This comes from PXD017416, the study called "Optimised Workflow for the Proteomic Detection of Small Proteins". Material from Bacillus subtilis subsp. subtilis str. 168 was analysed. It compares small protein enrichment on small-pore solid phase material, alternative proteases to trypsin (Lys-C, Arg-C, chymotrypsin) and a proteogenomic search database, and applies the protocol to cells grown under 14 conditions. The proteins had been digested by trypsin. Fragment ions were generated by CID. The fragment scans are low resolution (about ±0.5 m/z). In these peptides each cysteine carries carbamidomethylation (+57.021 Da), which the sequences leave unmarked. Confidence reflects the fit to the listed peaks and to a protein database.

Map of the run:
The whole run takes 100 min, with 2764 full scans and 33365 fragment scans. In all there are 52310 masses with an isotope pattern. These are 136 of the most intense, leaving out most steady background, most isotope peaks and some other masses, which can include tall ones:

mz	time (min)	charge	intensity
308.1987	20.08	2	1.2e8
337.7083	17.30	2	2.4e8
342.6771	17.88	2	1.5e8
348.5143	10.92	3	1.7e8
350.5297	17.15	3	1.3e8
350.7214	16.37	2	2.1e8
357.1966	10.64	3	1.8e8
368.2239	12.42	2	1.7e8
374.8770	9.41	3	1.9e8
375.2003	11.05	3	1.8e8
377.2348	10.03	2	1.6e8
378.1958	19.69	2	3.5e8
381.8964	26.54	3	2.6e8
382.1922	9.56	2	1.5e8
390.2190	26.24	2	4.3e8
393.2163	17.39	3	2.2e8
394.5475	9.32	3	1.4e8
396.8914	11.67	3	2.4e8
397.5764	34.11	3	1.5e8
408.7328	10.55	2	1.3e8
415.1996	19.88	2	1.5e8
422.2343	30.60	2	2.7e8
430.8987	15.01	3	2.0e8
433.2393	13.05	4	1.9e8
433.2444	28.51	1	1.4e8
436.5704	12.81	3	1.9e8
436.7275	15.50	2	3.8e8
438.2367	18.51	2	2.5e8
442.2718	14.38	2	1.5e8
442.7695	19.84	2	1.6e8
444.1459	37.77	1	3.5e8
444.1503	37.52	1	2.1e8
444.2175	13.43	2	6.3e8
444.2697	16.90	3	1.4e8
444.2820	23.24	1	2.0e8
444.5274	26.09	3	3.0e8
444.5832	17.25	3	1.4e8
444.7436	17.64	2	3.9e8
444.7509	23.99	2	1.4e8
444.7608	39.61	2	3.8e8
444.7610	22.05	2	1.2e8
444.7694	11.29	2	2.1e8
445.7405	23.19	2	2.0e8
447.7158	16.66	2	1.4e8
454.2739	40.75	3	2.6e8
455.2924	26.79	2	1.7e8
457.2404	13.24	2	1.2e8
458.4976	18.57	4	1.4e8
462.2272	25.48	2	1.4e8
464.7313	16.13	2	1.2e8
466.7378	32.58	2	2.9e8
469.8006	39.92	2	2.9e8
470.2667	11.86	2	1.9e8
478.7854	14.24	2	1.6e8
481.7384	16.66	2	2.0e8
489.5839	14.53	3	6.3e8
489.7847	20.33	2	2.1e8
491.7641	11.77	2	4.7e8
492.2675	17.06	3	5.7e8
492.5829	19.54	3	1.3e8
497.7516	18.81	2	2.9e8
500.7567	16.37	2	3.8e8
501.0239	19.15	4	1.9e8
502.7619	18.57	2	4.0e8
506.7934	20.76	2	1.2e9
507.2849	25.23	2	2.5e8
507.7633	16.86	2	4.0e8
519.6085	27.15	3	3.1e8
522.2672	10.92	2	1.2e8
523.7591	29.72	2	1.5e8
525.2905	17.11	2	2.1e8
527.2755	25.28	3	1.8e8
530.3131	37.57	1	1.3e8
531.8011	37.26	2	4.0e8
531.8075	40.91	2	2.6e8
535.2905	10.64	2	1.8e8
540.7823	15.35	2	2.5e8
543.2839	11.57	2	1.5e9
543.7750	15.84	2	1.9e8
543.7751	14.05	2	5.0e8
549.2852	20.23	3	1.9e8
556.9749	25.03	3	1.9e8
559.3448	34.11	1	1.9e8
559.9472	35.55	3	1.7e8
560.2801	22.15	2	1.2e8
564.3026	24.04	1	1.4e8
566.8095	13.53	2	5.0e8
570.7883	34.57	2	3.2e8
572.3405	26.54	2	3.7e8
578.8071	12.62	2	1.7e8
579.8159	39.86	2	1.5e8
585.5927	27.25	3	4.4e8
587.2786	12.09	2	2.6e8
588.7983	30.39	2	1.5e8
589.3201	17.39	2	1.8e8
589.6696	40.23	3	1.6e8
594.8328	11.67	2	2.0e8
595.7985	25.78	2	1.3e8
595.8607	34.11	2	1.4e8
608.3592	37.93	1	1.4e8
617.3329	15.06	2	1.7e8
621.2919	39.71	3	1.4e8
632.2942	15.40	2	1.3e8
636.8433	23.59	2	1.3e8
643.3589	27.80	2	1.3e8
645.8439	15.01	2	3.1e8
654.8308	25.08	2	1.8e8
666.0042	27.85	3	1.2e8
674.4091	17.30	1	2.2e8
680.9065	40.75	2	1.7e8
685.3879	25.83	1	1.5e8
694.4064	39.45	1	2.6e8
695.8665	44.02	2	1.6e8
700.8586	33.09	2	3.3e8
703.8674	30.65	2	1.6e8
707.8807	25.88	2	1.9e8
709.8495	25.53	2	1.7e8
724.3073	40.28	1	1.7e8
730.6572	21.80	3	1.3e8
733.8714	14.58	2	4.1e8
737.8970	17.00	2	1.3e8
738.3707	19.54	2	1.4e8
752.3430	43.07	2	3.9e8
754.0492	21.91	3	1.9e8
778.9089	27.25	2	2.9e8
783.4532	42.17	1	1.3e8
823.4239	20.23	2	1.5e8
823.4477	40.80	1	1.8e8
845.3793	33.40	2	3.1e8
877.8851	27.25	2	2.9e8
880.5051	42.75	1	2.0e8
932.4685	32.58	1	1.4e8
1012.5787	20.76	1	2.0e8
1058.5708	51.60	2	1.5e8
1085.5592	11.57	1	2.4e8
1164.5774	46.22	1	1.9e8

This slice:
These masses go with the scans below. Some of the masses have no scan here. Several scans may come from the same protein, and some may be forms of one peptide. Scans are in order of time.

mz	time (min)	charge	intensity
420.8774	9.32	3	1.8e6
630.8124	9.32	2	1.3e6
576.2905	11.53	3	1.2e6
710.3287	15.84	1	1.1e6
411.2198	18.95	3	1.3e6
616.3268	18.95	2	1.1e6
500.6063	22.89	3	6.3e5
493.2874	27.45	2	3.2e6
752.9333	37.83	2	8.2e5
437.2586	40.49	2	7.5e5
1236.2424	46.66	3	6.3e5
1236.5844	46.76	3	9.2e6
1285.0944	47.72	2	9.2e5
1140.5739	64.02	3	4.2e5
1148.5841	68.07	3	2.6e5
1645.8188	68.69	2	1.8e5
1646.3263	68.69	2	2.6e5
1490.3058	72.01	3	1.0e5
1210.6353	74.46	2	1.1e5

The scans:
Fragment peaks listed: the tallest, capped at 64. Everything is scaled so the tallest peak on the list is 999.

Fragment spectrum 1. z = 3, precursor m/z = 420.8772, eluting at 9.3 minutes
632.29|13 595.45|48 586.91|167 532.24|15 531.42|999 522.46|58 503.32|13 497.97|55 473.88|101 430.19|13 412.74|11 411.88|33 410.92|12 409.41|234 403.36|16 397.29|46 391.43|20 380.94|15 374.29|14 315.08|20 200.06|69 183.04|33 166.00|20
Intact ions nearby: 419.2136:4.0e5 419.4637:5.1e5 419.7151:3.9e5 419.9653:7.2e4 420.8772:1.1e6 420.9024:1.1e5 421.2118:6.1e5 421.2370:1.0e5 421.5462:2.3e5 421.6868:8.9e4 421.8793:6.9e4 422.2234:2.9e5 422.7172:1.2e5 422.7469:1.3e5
Matches: {"AQDSVKEEAQR": "firm, 99%"}
Source protein: Small ribosomal subunit protein uS2 (rpsB, P21464)
Annotated peaks:
- 531.42: y_9(2+)
- 473.88: y_8(2+)
- 200.06: b_2
- 595.45: y_10(2+)
- 397.29: y_10(3+)
- 183.04: b_2-NH3
- 315.08: b_3
- 632.29: y_5

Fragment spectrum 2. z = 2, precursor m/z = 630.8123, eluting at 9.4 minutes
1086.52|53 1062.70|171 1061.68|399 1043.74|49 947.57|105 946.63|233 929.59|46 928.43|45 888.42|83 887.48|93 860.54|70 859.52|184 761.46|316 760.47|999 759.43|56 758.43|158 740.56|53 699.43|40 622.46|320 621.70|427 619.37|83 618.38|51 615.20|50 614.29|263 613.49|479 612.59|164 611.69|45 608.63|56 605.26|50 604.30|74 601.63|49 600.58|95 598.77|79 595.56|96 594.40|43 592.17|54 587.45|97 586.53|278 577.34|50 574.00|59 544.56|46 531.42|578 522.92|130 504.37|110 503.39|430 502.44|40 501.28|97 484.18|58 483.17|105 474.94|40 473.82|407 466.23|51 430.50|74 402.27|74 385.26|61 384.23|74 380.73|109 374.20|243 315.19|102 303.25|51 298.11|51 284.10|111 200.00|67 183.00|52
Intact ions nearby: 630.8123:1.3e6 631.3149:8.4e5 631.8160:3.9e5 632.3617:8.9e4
Same neutral mass as scan 1, in a different charge state and at about the same time. The peaks in common include that scan's b_3, y_8(2+), y_9(2+) and y_10(2+).
Matches: {"AQDSVKEEAQR": "firm, 99%"}
Source protein: Small ribosomal subunit protein uS2 (rpsB, P21464)
Annotated peaks:
- 760.47: y_6
- 531.42: y_9(2+)
- 503.39: y_4
- 621.70: parent-H2O(2+)
- 473.82: y_8(2+)
- 1061.68: y_9
- 761.46: y_6 M+1
- 586.53: y_10-H2O(2+)
- 374.20: y_3 or a_4
- 946.63: y_8
- 859.52: y_7
- 1062.70: y_9 M+1
- 758.43: b_7
- 504.37: y_4 M+1
- 380.73: y_6(2+)
- 947.57: y_8 M+1
- 315.19: b_3
- 501.28: b_5
- 595.56: y_10(2+)
- 887.48: b_8
- 430.50: y_7(2+)
- 402.27: b_4
- 384.23: b_4-H2O
- 860.54: y_7 M+1
- 759.43: b_7 M+1
- 1086.52: b_10
- 740.56: b_7-H2O
- 298.11: b_3-NH3
- 303.25: y_2
- 929.59: y_8-NH3
- 502.44: b_5 M+1

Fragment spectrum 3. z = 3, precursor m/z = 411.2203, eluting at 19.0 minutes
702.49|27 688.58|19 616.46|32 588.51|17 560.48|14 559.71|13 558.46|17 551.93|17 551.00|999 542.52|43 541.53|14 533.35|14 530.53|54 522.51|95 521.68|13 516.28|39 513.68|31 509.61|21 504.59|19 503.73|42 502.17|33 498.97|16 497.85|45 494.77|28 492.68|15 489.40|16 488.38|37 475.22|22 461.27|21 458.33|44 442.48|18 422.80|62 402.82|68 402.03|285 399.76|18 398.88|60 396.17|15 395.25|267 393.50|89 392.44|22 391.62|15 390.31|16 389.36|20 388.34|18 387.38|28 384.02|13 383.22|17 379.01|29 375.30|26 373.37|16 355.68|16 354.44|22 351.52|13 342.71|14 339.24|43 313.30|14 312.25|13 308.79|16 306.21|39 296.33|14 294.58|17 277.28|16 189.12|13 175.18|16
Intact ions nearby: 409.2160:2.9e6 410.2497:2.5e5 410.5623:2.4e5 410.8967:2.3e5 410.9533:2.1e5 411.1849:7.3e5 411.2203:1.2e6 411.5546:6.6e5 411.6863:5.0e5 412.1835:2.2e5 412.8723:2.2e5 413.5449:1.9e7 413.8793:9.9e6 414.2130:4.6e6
Matches: {"MGQEAVKLAER": "firm, 99%"}
Source protein: 4-hydroxy-tetrahydrodipicolinate reductase (dapB, P42976)
Annotated peaks:
- 551.00: y_10(2+)
- 522.51: y_9(2+)
- 393.50: y_7(2+)
- 458.33: y_8(2+)
- 488.38: y_4
- 375.30: y_3
- 489.40: y_4 M+1

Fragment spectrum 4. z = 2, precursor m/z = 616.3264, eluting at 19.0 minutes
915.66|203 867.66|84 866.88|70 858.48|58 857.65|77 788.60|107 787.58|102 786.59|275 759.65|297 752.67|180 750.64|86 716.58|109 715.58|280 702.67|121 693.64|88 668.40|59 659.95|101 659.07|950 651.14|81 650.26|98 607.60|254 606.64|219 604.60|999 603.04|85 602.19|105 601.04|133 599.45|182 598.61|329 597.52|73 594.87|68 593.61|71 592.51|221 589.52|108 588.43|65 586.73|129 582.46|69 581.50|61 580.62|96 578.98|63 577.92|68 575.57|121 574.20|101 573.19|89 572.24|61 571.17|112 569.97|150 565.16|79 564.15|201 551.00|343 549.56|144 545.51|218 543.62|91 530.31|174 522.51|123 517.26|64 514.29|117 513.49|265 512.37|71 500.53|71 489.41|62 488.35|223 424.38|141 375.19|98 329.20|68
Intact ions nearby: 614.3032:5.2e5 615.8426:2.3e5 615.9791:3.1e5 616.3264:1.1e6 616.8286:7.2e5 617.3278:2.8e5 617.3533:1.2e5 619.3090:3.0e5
Same neutral mass as scan 3, at another charge and at about the same time. Recurring here: that scan's y_3, y_4, y_9(2+) and y_10(2+).
Matches: {"MGQEAVKLAER": "firm, 99%"}
Source protein: 4-hydroxy-tetrahydrodipicolinate reductase (dapB, P42976)
Annotated peaks:
- 551.00: y_10(2+)
- 715.58: y_6
- 786.59: y_7
- 607.60: parent-H2O(2+)
- 488.35: y_4
- 915.66: y_8
- 522.51: y_9(2+)
- 716.58: y_6 M+1
- 787.58: y_7 M+1
- 375.19: y_3
- 857.65: b_8
- 588.43: a_6
- 517.26: b_5
- 489.41: y_4 M+1

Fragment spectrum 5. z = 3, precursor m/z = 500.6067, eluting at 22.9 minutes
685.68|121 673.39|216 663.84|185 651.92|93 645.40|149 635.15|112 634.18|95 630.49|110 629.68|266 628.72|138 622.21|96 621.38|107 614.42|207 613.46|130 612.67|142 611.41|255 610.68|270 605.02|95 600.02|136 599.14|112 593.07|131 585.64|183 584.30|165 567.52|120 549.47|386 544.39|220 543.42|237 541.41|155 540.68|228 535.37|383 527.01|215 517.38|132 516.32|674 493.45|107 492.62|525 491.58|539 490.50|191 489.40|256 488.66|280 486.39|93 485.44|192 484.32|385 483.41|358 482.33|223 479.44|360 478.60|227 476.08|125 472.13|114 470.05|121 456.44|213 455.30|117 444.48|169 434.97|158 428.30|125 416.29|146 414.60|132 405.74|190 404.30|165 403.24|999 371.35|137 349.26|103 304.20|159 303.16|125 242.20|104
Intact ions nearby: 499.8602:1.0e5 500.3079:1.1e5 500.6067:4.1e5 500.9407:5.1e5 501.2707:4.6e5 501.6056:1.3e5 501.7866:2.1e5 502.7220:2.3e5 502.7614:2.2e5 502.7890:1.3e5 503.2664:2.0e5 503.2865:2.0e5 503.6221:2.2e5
Matches: {"LKELEQNEIVER": "firm, 99%"}
Source protein: HTH-type transcriptional regulator YodB (yodB, O34844)
Annotated peaks:
- 403.24: y_3
- 516.32: y_4
- 549.47: b_9(2+)
- 484.32: b_4
- 444.48: y_7(2+)
- 404.30: y_3 M+1
- 304.20: y_2
- 645.40: y_5
- 517.38: y_4 M+1
- 428.30: b_7(2+)
- 242.20: b_2

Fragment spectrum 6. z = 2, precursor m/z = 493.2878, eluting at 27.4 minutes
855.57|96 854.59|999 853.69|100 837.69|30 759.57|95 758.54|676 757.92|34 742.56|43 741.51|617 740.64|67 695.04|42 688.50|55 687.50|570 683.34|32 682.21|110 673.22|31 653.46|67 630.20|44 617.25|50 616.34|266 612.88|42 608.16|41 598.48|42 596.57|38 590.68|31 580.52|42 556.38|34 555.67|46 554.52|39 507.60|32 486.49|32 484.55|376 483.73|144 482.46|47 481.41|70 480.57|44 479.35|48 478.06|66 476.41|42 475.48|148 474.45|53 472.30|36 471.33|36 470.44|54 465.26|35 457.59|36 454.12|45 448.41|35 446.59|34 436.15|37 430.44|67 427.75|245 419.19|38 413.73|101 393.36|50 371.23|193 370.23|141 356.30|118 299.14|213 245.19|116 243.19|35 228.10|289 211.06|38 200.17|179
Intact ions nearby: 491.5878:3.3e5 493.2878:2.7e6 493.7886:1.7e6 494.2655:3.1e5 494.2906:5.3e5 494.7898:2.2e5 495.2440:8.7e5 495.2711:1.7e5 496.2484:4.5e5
Matches: {"NLAAEGGKIL": "firm, 99%"}
Source protein: Small ribosomal subunit protein uS2 (rpsB, P21464)
Annotated peaks:
- 854.59: b_9
- 758.54: y_8
- 741.51: b_8
- 687.50: y_7
- 484.55: parent-H2O(2+)
- 228.10: b_2
- 616.34: y_6
- 299.14: b_3
- 200.17: a_2
- 370.23: b_4
- 356.30: y_3-NH3
- 245.19: y_2
- 853.69: y_9-H2O
- 855.57: b_9 M+1
- 759.57: y_8 M+1
- 481.41: b_5-H2O
- 430.44: y_4
- 688.50: y_7 M+1
- 470.44: y_5-NH3
- 617.25: y_6 M+1
- 742.56: b_8 M+1
- 598.48: y_6-H2O
- 211.06: b_2-NH3
- 556.38: b_6

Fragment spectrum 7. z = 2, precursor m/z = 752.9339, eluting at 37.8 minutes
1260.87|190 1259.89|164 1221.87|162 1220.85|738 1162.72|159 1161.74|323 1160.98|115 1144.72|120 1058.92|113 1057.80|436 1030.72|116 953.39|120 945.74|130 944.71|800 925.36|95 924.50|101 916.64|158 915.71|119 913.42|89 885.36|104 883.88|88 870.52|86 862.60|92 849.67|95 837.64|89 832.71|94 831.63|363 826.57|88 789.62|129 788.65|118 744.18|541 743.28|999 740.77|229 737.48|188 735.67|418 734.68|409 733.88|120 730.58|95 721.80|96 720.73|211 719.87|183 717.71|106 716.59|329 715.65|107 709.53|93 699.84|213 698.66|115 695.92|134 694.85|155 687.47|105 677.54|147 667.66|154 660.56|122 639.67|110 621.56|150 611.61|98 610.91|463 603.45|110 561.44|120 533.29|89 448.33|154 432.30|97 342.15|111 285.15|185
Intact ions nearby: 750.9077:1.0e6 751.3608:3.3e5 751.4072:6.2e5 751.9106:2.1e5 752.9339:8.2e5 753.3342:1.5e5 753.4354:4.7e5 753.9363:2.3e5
Matches: {"NGIYIIDLQKTVK": "firm, 99%"}
Source protein: Small ribosomal subunit protein uS2 (rpsB, P21464)
Annotated peaks:
- 944.71: y_8
- 1220.85: y_10
- 610.91: y_10(2+)
- 1057.80: y_9
- 831.63: y_7
- 716.59: y_6
- 285.15: b_3
- 1259.89: b_11
- 1221.87: y_10 M+1
- 448.33: b_4
- 667.66: y_11(2+)
- 945.74: y_8 M+1
- 789.62: b_7
- 561.44: b_5
- 1030.72: b_9
- 1058.92: y_9 M+1
- 603.45: y_5
- 717.71: y_6 M+1
- 832.71: y_7 M+1

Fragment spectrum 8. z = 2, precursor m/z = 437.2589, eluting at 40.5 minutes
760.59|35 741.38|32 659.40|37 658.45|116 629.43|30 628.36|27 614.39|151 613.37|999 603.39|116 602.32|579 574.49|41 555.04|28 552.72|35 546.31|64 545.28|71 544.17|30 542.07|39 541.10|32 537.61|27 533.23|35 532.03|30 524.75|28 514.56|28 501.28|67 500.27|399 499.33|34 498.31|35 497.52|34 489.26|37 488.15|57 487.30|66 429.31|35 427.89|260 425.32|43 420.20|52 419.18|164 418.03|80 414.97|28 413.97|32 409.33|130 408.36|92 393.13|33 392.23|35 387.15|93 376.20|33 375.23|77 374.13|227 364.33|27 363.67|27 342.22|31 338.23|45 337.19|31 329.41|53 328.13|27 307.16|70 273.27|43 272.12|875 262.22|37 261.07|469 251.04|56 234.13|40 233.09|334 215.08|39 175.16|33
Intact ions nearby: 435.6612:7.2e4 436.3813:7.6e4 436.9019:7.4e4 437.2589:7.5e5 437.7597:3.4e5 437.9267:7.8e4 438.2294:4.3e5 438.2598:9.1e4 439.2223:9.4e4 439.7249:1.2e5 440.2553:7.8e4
Matches: {"LFIIDPR": "firm, 99%"}
Source protein: Small ribosomal subunit protein uS2 (rpsB, P21464)
Annotated peaks:
- 613.37: y_5
- 272.12: y_2
- 602.32: b_5
- 261.07: b_2
- 500.27: y_4
- 233.09: a_2
- 374.13: b_3
- 614.39: y_5 M+1
- 603.39: b_5 M+1
- 387.15: y_3
- 375.23: b_3 M+1
- 501.28: y_4 M+1
- 487.30: b_4
- 175.16: y_1

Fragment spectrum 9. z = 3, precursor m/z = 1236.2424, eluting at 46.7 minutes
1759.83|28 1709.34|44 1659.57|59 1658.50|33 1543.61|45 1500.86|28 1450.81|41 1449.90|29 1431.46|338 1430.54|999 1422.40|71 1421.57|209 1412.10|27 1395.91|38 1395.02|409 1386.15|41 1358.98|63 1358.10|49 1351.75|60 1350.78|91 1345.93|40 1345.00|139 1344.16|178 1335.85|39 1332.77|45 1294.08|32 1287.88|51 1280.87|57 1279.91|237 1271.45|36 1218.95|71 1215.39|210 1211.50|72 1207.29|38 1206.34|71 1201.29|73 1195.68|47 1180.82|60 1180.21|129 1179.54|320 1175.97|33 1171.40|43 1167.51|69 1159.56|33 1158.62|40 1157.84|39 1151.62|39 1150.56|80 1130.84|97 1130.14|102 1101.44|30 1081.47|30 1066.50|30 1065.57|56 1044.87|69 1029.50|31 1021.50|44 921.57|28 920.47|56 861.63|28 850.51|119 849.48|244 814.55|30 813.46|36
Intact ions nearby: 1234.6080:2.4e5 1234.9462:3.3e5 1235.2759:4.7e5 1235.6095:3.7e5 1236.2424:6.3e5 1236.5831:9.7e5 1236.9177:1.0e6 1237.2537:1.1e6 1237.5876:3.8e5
Matches: {"LLTSKMADAILEAKQGEEEAEVAEETAPETETTTA": "good, 90%"}
Source protein: Small ribosomal subunit protein uS2 (rpsB, P21464)
Annotated peaks:
- 1179.54: b_22(2+)
- 849.48: y_8
- 850.51: y_8 M+1
- 1350.78: y_13
- 1150.56: y_11
- 1044.87: b_10
- 1351.75: y_13 M+1
- 920.47: y_9
- 1157.84: b_11
- 1151.62: y_11 M+1
- 1449.90: y_14
- 921.57: y_9 M+1

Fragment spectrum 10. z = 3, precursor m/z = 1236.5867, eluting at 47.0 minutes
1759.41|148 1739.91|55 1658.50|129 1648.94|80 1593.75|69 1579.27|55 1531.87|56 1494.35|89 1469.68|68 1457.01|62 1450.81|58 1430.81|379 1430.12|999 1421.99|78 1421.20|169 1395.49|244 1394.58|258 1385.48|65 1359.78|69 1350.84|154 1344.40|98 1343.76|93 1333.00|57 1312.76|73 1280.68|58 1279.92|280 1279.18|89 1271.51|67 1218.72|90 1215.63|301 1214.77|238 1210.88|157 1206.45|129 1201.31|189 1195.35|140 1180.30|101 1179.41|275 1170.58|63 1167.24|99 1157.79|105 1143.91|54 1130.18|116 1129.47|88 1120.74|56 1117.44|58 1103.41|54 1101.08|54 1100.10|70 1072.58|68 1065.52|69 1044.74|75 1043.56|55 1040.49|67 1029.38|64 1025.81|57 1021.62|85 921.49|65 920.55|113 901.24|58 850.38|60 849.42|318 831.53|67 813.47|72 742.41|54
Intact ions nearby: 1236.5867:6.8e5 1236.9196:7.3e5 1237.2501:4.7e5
Compared with scan 9, this peptide measures about 1.03 Da heavier. The peaks in common include scan 9's b_10, b_11, y_8, y_9 and y_13.
Matches: {"LLTSKMADAILEAKQ[Deamidated]GEEEAEVAEETAPETETTTA": "tentative, 60%"}
Source protein: Small ribosomal subunit protein uS2 (rpsB, P21464), if the peptide is right
Annotated peaks:
- 1430.12: b_27(2+)
- 849.42: y_8
- 1279.92: b_24(2+)
- 1394.58: b_26(2+)
- 1350.84: y_13
- 1759.41: b_33(2+)
- 1658.50: b_31(2+)
- 1206.45: b_23-H2O(2+)
- 1130.18: b_21(2+)
- 920.55: y_9
- 1157.79: b_11
- 1167.24: y_22-H2O(2+)
- 1344.40: b_25(2+)
- 1021.62: y_10
- 1044.74: b_10
- 831.53: y_8-H2O
- 921.49: y_9 M+1
- 850.38: y_8 M+1
- 901.24: b_17(2+)
- 1333.00: y_25(2+)

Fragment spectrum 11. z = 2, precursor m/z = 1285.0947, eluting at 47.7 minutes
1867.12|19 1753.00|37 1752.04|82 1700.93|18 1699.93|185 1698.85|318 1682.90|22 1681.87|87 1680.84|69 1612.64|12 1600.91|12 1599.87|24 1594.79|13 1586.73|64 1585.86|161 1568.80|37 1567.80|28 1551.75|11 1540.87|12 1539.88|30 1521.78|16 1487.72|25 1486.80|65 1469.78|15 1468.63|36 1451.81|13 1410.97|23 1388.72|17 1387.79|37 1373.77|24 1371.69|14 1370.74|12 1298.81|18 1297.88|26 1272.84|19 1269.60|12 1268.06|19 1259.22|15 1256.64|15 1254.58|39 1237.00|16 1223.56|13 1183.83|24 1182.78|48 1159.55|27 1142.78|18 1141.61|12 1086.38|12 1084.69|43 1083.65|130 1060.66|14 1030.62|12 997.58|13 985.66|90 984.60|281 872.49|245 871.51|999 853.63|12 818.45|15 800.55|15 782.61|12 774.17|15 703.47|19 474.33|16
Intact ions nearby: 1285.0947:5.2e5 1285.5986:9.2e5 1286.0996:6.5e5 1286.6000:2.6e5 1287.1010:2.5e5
Matches: {"IVDTNCDPDEIDVVIPANDDAIR": "firm, 99%"}
Source protein: Small ribosomal subunit protein uS2 (rpsB, P21464)
Annotated peaks:
- 871.51: y_8
- 1698.85: b_15
- 984.60: y_9
- 872.49: y_8 M+1
- 1699.93: b_15 M+1
- 1585.86: b_14
- 1083.65: y_10
- 985.66: y_9 M+1
- 1681.87: b_15-NH3
- 1752.04: y_16
- 1680.84: b_15-H2O
- 1486.80: b_13
- 1586.73: b_14 M+1
- 1182.78: y_11
- 1084.69: y_10 M+1
- 1254.58: b_11-H2O
- 1387.79: b_12
- 1753.00: y_16 M+1
- 1568.80: b_14-NH3
- 1468.63: b_13-H2O
- 1539.88: y_14
- 1567.80: b_14-H2O
- 1159.55: b_10
- 1297.88: y_12
- 1487.72: b_13 M+1
- 1183.83: y_11 M+1
- 1410.97: y_13
- 1682.90: b_15-NH3 M+1
- 1298.81: y_12 M+1
- 1388.72: b_12 M+1
- 474.33: y_4
- 1540.87: y_14 M+1

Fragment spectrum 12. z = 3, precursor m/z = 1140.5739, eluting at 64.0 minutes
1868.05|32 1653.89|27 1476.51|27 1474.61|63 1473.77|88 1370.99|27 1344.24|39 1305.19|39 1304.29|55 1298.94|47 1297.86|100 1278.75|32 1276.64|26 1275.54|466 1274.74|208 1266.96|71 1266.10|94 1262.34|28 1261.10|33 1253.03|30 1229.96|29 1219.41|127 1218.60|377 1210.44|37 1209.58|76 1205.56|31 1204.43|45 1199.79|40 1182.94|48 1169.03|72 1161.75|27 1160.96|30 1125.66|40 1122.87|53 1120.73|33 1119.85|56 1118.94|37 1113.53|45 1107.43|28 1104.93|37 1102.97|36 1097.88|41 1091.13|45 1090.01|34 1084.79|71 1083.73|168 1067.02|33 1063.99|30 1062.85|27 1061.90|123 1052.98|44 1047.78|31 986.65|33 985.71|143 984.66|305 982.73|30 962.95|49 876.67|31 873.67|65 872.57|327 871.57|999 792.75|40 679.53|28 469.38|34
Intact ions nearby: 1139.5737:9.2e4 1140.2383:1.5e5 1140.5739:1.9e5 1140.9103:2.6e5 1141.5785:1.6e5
Against scan 11, the neutral mass is about 850.53 Da heavier. Shared peaks include that scan's y_8, y_9, y_10 and y_12.
Matches: {"KLN[Deamidated]IPIIGIVDTN[Deamidated]CDPDEIDVVIPANDDAIR": "tentative, 50%", "KLNIPIIGIVDTN[Deamidated]CDPDEIDVVIPANDDAIR at M+1": "speculative, 20%", "KLNIPIIGIVDTN[Deamidated]CDPDEIDVVIPAN[Deamidated]DDAIR": "speculative, 15%"}
Source protein: Small ribosomal subunit protein uS2 (rpsB, P21464)
Annotated peaks under the best match:
- 871.57: y_8
- 1275.54: b_23(2+)
- 1218.60: b_22(2+)
- 872.57: y_8 M+1
- 984.66: y_9
- 1083.73: y_10
- 985.71: y_9 M+1
- 1061.90: b_19(2+)
- 1297.86: y_12
- 1266.10: b_23-H2O(2+)
- 1473.77: b_27(2+)
- 1084.79: y_10 M+1
- 1119.85: b_20(2+)
- 1298.94: y_12 M+1
- 1278.75: b_12
- 876.67: y_16(2+)
- 1370.99: y_25(2+)

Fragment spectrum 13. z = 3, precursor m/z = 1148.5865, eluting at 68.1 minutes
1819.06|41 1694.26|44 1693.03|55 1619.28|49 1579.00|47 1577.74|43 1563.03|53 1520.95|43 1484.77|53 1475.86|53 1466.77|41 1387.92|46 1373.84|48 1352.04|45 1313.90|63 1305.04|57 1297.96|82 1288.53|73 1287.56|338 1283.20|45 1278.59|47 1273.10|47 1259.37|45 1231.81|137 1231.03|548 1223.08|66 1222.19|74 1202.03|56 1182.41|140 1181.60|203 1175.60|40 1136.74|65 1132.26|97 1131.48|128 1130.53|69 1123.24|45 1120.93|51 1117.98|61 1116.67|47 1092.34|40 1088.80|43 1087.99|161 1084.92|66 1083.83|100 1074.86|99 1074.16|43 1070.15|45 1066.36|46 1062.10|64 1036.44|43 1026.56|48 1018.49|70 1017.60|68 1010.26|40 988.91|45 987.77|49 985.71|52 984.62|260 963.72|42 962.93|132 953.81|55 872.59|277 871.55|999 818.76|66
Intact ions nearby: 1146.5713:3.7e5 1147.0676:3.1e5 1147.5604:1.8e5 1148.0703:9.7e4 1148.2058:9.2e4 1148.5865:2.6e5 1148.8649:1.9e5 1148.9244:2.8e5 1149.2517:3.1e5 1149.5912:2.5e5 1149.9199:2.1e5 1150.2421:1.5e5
Matches: none found

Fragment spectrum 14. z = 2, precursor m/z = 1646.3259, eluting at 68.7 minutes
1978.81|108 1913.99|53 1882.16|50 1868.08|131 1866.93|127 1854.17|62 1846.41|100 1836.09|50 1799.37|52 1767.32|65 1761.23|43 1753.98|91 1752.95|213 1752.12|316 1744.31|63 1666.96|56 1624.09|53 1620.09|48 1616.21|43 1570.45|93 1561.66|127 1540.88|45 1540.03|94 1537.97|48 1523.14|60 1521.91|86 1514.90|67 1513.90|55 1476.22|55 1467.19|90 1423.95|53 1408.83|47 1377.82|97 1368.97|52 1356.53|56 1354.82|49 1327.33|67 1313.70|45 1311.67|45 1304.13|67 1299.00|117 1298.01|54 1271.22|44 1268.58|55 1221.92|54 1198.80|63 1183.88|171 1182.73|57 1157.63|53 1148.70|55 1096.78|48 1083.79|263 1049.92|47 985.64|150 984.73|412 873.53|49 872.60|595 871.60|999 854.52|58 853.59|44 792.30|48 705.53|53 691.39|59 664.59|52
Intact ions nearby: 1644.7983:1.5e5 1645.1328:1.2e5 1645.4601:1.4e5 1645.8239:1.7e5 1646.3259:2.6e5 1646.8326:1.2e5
Matches: {"LNIPIIGIVDTNCDPDEIDVVIPANDDAIR at M+2": "fair, 75%", "LN[Deamidated]IPIIGIVDTNCDPDEIDVVIPANDDAIR at M+1": "speculative, 10%"}
Deamidation and a 13C precursor both add about 1 Da.
Source protein: Small ribosomal subunit protein uS2 (rpsB, P21464)
Annotated peaks under the best match:
- 871.60: y_8
- 872.60: y_8 M+1
- 984.73: y_9
- 1752.12: y_16
- 1083.79: y_10
- 1752.95: y_16 M+1
- 985.64: y_9 M+1
- 1868.08: y_17 M+1
- 1866.93: y_17
- 1540.03: y_14
- 1521.91: b_14-NH3
- 854.52: y_8-NH3
- 1182.73: y_11
- 1423.95: b_13
- 664.59: b_6
- 1540.88: y_14 M+1
- 853.59: y_8-H2O

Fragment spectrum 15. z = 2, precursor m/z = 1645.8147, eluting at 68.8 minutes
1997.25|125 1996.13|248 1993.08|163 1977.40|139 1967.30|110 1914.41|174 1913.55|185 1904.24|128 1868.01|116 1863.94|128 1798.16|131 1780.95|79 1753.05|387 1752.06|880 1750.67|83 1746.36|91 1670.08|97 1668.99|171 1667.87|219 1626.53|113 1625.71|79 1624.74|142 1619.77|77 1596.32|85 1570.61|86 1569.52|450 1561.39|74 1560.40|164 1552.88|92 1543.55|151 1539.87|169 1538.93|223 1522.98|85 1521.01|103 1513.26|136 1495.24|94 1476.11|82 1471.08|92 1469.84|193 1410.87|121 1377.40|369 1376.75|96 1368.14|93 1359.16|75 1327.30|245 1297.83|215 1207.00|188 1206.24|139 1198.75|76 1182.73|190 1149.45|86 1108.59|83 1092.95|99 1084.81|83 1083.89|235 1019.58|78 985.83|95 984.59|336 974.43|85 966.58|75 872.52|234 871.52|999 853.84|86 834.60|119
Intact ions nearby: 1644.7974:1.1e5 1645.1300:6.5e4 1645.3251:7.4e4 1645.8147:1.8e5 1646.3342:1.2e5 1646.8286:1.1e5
Matches: {"LNIPIIGIVDTNCDPDEIDVVIPANDDAIR at M+1": "good, 90%"}
Source protein: Small ribosomal subunit protein uS2 (rpsB, P21464)
Annotated peaks:
- 871.52: y_8
- 1752.06: y_16
- 1753.05: y_16 M+1
- 984.59: y_9
- 872.52: y_8 M+1
- 1538.93: b_14
- 1297.83: y_12
- 1182.73: y_11
- 1539.87: y_14
- 1993.08: b_18
- 1410.87: y_13
- 834.60: b_8
- 966.58: y_9-H2O

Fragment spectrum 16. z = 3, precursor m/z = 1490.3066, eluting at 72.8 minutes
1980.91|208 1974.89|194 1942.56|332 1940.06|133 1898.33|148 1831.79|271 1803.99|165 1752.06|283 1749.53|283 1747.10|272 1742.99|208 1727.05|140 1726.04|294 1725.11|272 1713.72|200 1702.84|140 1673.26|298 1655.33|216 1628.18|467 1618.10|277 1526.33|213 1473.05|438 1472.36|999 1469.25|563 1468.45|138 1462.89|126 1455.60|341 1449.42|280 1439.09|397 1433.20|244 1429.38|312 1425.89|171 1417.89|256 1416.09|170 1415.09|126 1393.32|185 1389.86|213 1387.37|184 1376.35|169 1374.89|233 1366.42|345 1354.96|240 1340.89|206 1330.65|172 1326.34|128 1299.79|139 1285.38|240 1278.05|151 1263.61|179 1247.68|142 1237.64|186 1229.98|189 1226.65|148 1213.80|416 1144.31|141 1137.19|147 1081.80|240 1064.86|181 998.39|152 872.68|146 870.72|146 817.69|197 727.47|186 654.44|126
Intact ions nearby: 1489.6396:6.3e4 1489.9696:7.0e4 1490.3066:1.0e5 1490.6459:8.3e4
Matches: no peptide assigned

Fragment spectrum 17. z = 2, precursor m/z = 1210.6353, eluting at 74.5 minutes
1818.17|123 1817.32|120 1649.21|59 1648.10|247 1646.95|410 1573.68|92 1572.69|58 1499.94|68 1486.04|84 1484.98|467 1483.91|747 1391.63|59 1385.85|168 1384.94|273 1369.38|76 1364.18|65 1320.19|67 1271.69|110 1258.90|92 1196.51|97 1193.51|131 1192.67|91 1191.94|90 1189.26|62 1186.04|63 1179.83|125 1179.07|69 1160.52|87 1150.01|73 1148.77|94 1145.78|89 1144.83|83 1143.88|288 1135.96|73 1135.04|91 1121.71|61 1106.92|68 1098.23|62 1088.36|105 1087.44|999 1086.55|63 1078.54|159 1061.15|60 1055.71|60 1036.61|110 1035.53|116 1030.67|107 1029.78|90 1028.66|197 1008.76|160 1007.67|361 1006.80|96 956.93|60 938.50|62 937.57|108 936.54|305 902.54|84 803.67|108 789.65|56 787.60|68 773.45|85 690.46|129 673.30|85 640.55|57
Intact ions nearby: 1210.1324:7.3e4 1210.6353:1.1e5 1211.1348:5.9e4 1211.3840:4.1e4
Matches: {"LSVEQVMKIDQLVYGLENIID at M+1": "good, 90%", "LSVEQ[Deamidated]VMKIDQLVYGLENIID": "speculative, 5%"}
Deamidation and a 13C precursor both add about 1 Da.
Source protein: 4-hydroxy-tetrahydrodipicolinate reductase (dapB, P42976)
Annotated peaks under the best match:
- 1087.44: b_19(2+)
- 1483.91: b_13
- 1484.98: b_13 M+1
- 1646.95: b_14
- 936.54: y_8
- 1143.88: b_20(2+)
- 1384.94: b_12
- 1648.10: b_14 M+1
- 1028.66: b_9
- 1385.85: b_12 M+1
- 1035.53: y_9
- 1271.69: b_11
- 937.57: y_8 M+1
- 1030.67: b_18(2+)
- 1148.77: y_10
- 1029.78: b_9 M+1
- 773.45: y_7
- 787.60: b_7
- 1391.63: y_12

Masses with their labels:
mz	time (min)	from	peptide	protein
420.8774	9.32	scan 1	AQDSVKEEAQR	rpsB
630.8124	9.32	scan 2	AQDSVKEEAQR	rpsB
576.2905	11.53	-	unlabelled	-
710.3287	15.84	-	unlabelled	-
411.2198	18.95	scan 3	MGQEAVKLAER	dapB
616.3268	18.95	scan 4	MGQEAVKLAER	dapB
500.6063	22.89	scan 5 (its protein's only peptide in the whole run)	LKELEQNEIVER	yodB (rests on one peptide)
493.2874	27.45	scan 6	NLAAEGGKIL	rpsB
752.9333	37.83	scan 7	NGIYIIDLQKTVK	rpsB
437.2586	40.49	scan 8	LFIIDPR	rpsB
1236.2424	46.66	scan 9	LLTSKMADAILEAKQGEEEAEVAEETAPETETTTA	rpsB
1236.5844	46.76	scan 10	LLTSKMADAILEAKQ[Deamidated]GEEEAEVAEETAPETETTTA (uncertain)	rpsB, if the peptide is right
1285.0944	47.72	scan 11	IVDTNCDPDEIDVVIPANDDAIR	rpsB
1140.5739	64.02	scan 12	KLN[Deamidated]IPIIGIVDTN[Deamidated]CDPDEIDVVIPANDDAIR (modification uncertain)	rpsB
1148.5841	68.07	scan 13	unlabelled	-
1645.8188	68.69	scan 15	LNIPIIGIVDTNCDPDEIDVVIPANDDAIR at M+1	rpsB
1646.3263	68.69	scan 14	LNIPIIGIVDTNCDPDEIDVVIPANDDAIR at M+2 (uncertain)	rpsB
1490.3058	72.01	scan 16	unlabelled	-
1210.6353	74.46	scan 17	LSVEQVMKIDQLVYGLENIID at M+1	dapB

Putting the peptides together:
- Scans 1, 2, 6, 7, 8, 9, 11, 12, 14 and 15: 8 peptides of Small ribosomal subunit protein uS2 (rpsB, P21464). These scans cover residues 36-48, 59-68, 76-86, 161-167, 178-208 and 212-246 of its 246 residues. Scan 10 may belong here too.
- Scans 3, 4 and 17: 2 peptides of 4-hydroxy-tetrahydrodipicolinate reductase (dapB, P42976). These scans cover residues 17-27 and 247-267 of its 267 residues.